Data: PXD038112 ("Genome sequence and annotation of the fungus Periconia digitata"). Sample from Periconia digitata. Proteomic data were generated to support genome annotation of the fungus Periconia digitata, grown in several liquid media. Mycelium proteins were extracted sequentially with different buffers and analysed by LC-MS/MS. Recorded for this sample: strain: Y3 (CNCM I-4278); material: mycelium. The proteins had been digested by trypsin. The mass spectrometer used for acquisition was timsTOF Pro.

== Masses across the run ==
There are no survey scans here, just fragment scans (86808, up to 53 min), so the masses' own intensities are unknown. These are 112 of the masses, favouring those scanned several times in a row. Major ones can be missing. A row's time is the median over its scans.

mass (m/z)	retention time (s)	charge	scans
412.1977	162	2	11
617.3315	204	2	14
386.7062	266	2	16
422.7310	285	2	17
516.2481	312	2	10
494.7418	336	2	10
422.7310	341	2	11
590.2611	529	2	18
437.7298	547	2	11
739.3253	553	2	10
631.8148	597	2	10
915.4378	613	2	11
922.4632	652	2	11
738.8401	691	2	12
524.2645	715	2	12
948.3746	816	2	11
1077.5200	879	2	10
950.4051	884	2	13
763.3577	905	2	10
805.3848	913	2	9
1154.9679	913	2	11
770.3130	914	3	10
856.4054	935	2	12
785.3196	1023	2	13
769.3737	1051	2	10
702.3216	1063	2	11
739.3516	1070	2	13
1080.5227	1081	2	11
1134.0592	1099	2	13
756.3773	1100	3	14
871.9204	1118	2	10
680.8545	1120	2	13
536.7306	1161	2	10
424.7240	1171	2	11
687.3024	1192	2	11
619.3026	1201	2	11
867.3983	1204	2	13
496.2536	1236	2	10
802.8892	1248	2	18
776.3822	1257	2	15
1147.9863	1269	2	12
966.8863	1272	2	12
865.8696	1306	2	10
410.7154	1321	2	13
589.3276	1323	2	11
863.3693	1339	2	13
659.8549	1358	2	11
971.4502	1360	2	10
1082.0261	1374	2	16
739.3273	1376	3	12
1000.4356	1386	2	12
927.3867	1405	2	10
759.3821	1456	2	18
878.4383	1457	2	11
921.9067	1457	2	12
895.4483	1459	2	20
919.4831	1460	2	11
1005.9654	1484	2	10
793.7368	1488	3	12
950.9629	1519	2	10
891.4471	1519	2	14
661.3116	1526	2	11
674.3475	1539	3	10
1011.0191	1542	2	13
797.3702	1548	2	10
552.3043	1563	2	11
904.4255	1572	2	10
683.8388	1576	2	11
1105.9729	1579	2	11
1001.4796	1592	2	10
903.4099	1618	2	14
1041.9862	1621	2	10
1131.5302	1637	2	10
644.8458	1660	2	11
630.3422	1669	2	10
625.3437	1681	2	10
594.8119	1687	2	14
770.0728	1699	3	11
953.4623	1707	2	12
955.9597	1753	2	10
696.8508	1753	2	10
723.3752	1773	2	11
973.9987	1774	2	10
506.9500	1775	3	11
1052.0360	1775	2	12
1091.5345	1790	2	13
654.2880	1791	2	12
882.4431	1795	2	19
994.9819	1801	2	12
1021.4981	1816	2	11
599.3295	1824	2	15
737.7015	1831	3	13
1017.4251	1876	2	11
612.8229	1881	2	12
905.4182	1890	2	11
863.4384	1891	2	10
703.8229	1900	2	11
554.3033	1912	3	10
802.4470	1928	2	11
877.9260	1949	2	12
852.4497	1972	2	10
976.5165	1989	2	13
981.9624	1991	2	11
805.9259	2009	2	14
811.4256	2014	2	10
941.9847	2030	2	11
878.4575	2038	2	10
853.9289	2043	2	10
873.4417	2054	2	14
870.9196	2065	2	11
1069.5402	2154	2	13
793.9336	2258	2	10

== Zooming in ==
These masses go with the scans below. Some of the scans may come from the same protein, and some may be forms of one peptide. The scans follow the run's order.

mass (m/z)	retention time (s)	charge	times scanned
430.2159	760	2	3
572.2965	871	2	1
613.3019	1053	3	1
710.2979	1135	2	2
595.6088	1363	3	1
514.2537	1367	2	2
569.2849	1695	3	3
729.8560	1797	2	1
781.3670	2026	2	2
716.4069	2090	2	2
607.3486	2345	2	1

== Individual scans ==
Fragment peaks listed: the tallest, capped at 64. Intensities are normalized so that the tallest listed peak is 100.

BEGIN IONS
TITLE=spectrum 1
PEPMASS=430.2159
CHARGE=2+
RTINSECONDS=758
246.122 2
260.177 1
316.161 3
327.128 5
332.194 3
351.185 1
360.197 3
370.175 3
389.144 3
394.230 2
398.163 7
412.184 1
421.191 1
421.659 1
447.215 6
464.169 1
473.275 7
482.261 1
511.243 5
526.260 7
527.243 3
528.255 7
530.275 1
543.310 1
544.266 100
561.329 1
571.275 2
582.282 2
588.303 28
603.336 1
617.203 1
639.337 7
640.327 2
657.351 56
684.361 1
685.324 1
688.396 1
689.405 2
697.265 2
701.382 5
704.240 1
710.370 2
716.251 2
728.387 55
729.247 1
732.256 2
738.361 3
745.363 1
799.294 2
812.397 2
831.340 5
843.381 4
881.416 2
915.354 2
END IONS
Plausible peptides: {"MALPDNAK": 0.99}
Annotation:
m/z 332.194: y_3
m/z 447.215: y_4
m/z 544.266: y_5
m/z 657.351: y_6
m/z 728.387: y_7
m/z 316.161: b_3
m/z 526.260: y_5-18
m/z 527.243: y_5-17
m/z 639.337: y_6-18
m/z 640.327: y_6-17
m/z 710.370: y_7-18
m/z 327.128: int. PDN
m/z 398.163: int. PDNA

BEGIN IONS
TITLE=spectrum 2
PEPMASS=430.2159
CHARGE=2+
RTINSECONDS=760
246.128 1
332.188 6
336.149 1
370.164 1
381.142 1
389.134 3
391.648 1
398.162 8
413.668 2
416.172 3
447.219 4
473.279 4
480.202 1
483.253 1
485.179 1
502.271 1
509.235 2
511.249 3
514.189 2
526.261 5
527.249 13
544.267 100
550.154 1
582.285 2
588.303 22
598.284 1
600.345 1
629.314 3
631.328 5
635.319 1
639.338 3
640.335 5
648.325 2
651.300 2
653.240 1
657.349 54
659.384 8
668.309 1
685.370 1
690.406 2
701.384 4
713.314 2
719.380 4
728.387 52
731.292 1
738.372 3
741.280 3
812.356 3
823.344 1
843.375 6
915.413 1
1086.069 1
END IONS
The same precursor as scan 1 and at about the same time. Recurring here: that scan's y_3, y_4, y_5, y_6 and y_7.
Plausible peptides: {"MALPDNAK": 0.99}
Annotation:
m/z 332.188: y_3
m/z 447.219: y_4
m/z 544.267: y_5
m/z 657.349: y_6
m/z 728.387: y_7
m/z 713.314: b_7
m/z 526.261: y_5-18
m/z 639.338: y_6-18
m/z 398.162: int. PDNA

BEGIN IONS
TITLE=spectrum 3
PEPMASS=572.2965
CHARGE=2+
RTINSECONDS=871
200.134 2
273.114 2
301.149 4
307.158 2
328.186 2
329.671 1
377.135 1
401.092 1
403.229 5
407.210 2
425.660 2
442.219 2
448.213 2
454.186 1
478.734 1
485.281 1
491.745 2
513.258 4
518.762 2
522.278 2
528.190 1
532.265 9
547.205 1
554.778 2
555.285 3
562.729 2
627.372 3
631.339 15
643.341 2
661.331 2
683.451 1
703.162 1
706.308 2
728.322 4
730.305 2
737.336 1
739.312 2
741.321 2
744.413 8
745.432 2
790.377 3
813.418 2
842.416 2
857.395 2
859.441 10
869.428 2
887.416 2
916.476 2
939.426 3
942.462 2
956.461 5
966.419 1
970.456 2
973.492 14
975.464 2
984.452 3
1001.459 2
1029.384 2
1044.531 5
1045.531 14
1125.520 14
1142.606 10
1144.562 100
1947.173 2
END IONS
Plausible peptides: {"VANDLVENAAK": 0.99}
Annotation:
m/z 403.229: y_4
m/z 532.265: y_5
m/z 631.339: y_6
m/z 744.413: y_7
m/z 859.441: y_8
m/z 973.492: y_9
m/z 1044.531: y_10
m/z 513.258: b_5
m/z 842.416: y_8-17
m/z 956.461: y_9-17
m/z 478.734: y_9-17^2+
m/z 328.186: int. DLV

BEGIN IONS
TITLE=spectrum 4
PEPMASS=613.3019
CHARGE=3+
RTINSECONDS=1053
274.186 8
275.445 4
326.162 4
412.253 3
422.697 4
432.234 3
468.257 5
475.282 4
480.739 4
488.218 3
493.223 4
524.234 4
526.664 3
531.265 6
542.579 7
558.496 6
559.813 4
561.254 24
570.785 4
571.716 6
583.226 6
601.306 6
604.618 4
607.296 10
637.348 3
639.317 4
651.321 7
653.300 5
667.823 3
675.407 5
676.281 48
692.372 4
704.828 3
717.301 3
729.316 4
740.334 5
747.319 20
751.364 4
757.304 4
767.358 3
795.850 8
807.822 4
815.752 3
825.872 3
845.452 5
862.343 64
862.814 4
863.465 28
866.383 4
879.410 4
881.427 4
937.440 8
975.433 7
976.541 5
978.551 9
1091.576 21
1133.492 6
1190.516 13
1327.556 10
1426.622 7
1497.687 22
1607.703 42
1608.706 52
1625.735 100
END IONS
Plausible peptides: {"LVQAVHGGTLDADGDDVR": 0.99}
Annotation:
m/z 274.186: y_2
m/z 561.254: y_5
m/z 676.281: y_6
m/z 747.319: y_7
m/z 862.343: y_8
m/z 975.433: y_9
m/z 488.218: y_9^2+
m/z 1133.492: y_11
m/z 1190.516: y_12
m/z 1327.556: y_13
m/z 1426.622: y_14
m/z 1497.687: y_15
m/z 1625.735: y_16
m/z 542.579: y_16^3+
m/z 412.253: b_4
m/z 863.465: b_9
m/z 432.234: b_9^2+
m/z 976.541: b_10
m/z 1091.576: b_11
m/z 639.317: b_13^2+
m/z 667.823: b_14^2+
m/z 729.316: y_7-18
m/z 704.828: y_14-18^2+
m/z 740.334: y_15-18^2+
m/z 1607.703: y_16-18
m/z 1608.706: y_16-17
m/z 845.452: b_9-18
m/z 607.296: p-18^3+

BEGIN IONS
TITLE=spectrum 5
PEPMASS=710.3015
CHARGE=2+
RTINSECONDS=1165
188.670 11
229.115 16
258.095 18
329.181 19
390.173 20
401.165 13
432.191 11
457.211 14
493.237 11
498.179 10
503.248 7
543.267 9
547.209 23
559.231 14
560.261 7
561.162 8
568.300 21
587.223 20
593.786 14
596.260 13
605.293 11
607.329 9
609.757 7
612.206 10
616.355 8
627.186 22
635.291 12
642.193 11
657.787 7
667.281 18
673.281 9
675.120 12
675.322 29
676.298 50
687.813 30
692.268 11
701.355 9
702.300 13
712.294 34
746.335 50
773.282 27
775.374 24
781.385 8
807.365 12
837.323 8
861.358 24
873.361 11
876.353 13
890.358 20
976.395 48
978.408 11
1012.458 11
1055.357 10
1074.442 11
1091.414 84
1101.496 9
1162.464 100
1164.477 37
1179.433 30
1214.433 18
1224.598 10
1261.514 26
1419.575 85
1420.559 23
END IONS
Plausible peptides: {"SAVADDDADGLYAH": 0.99}
Annotation:
m/z 390.173: y_3
m/z 503.248: y_4
m/z 675.322: y_6
m/z 746.335: y_7
m/z 861.358: y_8
m/z 976.395: y_9
m/z 1091.414: y_10
m/z 1162.464: y_11
m/z 1261.514: y_12
m/z 329.181: b_4
m/z 559.231: b_6
m/z 657.787: y_13-18^2+
m/z 401.165: int. VADD

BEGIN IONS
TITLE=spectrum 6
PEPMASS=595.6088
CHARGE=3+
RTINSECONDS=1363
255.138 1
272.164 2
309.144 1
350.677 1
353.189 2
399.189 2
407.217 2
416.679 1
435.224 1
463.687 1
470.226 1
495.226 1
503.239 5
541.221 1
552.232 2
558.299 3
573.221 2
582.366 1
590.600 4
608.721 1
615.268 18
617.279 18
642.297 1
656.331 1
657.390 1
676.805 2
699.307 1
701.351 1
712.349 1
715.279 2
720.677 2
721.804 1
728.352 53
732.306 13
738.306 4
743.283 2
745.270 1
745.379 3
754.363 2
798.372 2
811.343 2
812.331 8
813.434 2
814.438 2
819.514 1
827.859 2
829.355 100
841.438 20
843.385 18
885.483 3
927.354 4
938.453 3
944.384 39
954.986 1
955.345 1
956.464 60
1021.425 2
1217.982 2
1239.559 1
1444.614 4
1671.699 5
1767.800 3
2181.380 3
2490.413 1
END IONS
Plausible peptides: {"IDRDDILDPDNC[Carbamidomethyl]APR": 0.99}
Annotation:
m/z 503.239: y_4
m/z 617.279: y_5
m/z 309.144: y_5^2+
m/z 732.306: y_6
m/z 829.355: y_7
m/z 944.384: y_8
m/z 615.268: b_5
m/z 728.352: b_6
m/z 841.438: b_7
m/z 956.464: b_8
m/z 721.804: b_12^2+
m/z 715.279: y_6-17
m/z 811.343: y_7-18
m/z 812.331: y_7-17
m/z 927.354: y_8-17
m/z 463.687: y_8-18^2+
m/z 827.859: y_14-17^2+
m/z 938.453: b_8-18
m/z 470.226: b_8-17^2+

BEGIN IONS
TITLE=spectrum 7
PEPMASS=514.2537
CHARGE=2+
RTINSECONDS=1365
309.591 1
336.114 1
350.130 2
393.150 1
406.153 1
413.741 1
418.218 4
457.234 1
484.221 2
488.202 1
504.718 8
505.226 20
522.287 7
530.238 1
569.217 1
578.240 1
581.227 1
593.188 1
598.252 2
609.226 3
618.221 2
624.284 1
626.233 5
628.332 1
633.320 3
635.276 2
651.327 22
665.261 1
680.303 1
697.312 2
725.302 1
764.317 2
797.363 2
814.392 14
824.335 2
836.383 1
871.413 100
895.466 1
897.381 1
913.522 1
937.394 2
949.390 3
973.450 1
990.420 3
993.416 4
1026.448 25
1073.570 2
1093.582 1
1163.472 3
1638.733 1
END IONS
Plausible peptides: {"GVGYEFEVK": 0.99}
Annotation:
m/z 522.287: y_4
m/z 651.327: y_5
m/z 814.392: y_6
m/z 871.413: y_7
m/z 633.320: y_5-18
m/z 797.363: y_6-17
m/z 635.276: b_6-18
m/z 764.317: b_7-18
m/z 505.226: int. EFEV

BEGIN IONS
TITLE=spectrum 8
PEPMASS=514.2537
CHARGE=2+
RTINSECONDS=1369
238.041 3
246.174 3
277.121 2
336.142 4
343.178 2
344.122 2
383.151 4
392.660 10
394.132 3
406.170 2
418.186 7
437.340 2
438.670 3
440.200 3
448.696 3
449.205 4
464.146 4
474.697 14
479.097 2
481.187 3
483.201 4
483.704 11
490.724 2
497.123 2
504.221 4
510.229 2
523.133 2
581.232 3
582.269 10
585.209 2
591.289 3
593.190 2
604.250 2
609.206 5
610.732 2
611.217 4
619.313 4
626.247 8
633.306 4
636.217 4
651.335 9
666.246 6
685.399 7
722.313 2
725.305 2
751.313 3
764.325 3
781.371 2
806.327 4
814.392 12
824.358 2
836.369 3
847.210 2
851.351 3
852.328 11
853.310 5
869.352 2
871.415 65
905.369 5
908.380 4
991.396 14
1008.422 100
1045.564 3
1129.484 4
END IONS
The same precursor as scan 7 and at about the same time. Recurring here: that scan's y_5, y_6 and y_7.
Plausible peptides: {"GVGYEFEVK": 0.60}
Annotation:
m/z 651.335: y_5
m/z 814.392: y_6
m/z 871.415: y_7
m/z 764.325: b_7-18
m/z 449.205: int. VGYE

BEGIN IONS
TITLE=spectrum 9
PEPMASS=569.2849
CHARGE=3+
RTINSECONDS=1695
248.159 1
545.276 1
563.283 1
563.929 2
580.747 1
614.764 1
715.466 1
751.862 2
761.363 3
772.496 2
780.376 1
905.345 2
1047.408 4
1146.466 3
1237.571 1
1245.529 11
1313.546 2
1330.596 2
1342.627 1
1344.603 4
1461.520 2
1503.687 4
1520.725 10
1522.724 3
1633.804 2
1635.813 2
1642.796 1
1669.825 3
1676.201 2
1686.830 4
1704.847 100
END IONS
Plausible peptides: not identified

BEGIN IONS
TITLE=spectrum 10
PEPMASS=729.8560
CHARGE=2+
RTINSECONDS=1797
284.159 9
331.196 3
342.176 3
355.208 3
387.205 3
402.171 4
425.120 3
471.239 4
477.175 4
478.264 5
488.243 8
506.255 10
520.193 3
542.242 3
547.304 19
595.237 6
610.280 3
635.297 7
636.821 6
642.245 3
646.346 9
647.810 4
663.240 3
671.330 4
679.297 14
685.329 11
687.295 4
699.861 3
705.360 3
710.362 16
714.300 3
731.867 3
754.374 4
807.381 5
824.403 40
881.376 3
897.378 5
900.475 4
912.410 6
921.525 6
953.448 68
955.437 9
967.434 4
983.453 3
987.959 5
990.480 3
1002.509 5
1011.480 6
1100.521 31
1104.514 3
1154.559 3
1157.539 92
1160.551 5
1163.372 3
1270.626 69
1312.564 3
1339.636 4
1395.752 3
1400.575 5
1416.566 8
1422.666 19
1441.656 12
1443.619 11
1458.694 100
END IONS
Plausible peptides: {"TSLGFENYSEALK": 0.99}
Annotation:
m/z 547.304: y_5
m/z 710.362: y_6
m/z 824.403: y_7
m/z 953.448: y_8
m/z 1100.521: y_9
m/z 1157.539: y_10
m/z 1270.626: y_11
m/z 506.255: b_5
m/z 635.297: b_6
m/z 912.410: b_8
m/z 807.381: y_7-17
m/z 542.242: y_9-17^2+
m/z 1339.636: y_12-18
m/z 284.159: b_3-18
m/z 488.243: b_5-18
m/z 478.264: a_5
m/z 1458.694: p

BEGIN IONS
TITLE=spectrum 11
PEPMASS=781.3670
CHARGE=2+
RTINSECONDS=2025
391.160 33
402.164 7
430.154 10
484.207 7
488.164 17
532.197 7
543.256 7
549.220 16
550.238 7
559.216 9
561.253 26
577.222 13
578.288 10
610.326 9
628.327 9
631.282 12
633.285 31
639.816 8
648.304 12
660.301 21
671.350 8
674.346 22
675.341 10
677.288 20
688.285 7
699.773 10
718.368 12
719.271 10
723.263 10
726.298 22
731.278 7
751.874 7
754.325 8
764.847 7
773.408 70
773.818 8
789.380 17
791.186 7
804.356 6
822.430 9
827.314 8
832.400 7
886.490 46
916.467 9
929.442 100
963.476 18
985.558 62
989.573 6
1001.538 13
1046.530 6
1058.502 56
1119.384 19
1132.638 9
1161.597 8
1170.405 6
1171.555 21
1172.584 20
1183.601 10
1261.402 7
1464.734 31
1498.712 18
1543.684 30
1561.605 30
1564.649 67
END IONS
Plausible peptides: {"DAGFLEPDDIDAVGK": 0.90}
Annotation:
m/z 832.400: y_8
m/z 1058.502: y_10
m/z 391.160: b_4
m/z 633.285: b_6

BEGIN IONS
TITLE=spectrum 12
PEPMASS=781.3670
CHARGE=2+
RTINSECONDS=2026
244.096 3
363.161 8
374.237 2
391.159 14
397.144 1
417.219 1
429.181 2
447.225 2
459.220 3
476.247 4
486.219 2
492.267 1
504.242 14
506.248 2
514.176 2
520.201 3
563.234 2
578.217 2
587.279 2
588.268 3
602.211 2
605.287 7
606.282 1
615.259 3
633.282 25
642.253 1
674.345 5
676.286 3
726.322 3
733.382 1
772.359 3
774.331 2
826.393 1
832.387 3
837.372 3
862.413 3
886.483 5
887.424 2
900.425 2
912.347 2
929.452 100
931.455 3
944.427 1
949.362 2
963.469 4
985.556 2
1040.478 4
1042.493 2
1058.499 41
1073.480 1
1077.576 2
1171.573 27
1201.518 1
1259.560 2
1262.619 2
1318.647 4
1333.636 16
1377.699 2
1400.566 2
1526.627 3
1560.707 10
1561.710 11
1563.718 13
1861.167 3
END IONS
Same precursor as scan 11 and at about the same time. Shared peaks include that scan's b_4, b_6, y_8 and y_10.
Plausible peptides: {"DAGFLEPDDIDAVGK": 0.99}
Annotation:
m/z 374.237: y_4
m/z 832.387: y_8
m/z 929.452: y_9
m/z 1058.499: y_10
m/z 1171.573: y_11
m/z 1318.647: y_12
m/z 244.096: b_3
m/z 391.159: b_4
m/z 504.242: b_5
m/z 633.282: b_6
m/z 1073.480: b_10
m/z 1259.560: b_12
m/z 1040.478: y_10-18
m/z 476.247: a_5
m/z 605.287: a_6
m/z 772.359: p-18^2+

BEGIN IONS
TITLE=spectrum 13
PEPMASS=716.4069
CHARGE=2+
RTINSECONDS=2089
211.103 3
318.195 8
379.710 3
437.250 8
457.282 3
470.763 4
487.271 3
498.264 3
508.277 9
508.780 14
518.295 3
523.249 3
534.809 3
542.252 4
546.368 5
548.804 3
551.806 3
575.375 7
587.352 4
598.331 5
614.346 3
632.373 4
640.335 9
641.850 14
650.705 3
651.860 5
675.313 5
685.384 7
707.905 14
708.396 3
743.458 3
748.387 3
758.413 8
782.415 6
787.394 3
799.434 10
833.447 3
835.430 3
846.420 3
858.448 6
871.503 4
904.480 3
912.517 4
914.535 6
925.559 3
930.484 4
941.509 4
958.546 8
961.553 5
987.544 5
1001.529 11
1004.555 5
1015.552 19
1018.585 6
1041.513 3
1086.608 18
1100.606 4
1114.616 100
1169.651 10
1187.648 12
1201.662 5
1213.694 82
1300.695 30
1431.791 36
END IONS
Plausible peptides: unknown

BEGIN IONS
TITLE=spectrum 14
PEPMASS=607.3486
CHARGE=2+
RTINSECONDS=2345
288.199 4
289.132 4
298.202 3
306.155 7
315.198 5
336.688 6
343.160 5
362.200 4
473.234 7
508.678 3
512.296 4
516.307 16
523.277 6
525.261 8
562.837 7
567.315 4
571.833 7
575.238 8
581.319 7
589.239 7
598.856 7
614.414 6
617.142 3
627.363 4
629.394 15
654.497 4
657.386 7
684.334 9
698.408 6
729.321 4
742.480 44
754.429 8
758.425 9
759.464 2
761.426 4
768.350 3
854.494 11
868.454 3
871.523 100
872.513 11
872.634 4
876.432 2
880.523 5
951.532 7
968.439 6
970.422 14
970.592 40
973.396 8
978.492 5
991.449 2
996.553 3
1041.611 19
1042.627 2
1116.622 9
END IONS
Plausible peptides: {"ATAVELLDLLR": 0.90}
Annotation:
m/z 288.199: y_2
m/z 516.307: y_4
m/z 629.394: y_5
m/z 315.198: y_5^2+
m/z 742.480: y_6
m/z 871.523: y_7
m/z 970.592: y_8
m/z 1041.611: y_9
m/z 571.833: y_10^2+
m/z 698.408: b_7
m/z 854.494: y_7-17
m/z 562.837: y_10-18^2+
m/z 567.315: b_6-18
m/z 598.856: p-17^2+

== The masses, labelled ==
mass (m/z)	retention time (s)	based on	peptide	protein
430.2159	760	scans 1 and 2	MALPDNAK	Transcription factor CBF/NF-Y/archaeal histone domain-containing protein (A0A9W4XES8)
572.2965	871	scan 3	VANDLVENAAK	SCD domain-containing protein (A0A9W4USU5)
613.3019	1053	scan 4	LVQAVHGGTLDADGDDVR	SCD domain-containing protein (A0A9W4USU5)
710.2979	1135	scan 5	SAVADDDADGLYAH	SCD domain-containing protein (A0A9W4USU5)
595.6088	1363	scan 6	IDRDDILDPDNC[Carbamidomethyl]APR	SCD domain-containing protein (A0A9W4USU5)
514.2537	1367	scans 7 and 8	GVGYEFEVK	Transcription factor CBF/NF-Y/archaeal histone domain-containing protein (A0A9W4XES8)
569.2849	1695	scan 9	not assigned	-
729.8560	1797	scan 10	TSLGFENYSEALK	Transcription factor CBF/NF-Y/archaeal histone domain-containing protein (A0A9W4XES8)
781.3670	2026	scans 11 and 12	DAGFLEPDDIDAVGK	SCD domain-containing protein (A0A9W4USU5)
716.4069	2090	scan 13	not assigned	-
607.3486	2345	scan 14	ATAVELLDLLR	SCD domain-containing protein (A0A9W4USU5)

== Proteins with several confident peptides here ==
- Scans 1, 2, 7 and 10: 3 peptides of Transcription factor CBF/NF-Y/archaeal histone domain-containing protein (PDIGIT_LOCUS2241, A0A9W4XES8). These scans cover residues 31-39, 56-63 and 109-121 of its 195 residues. Scan 8 may belong here too.
- Scans 3, 4, 5, 6, 11, 12 and 14: 6 peptides of SCD domain-containing protein (PDIGIT_LOCUS14392, A0A9W4USU5). These scans cover residues 132-145, 189-203, 294-304, 448-473 and 1049-1066 of its 1172 residues.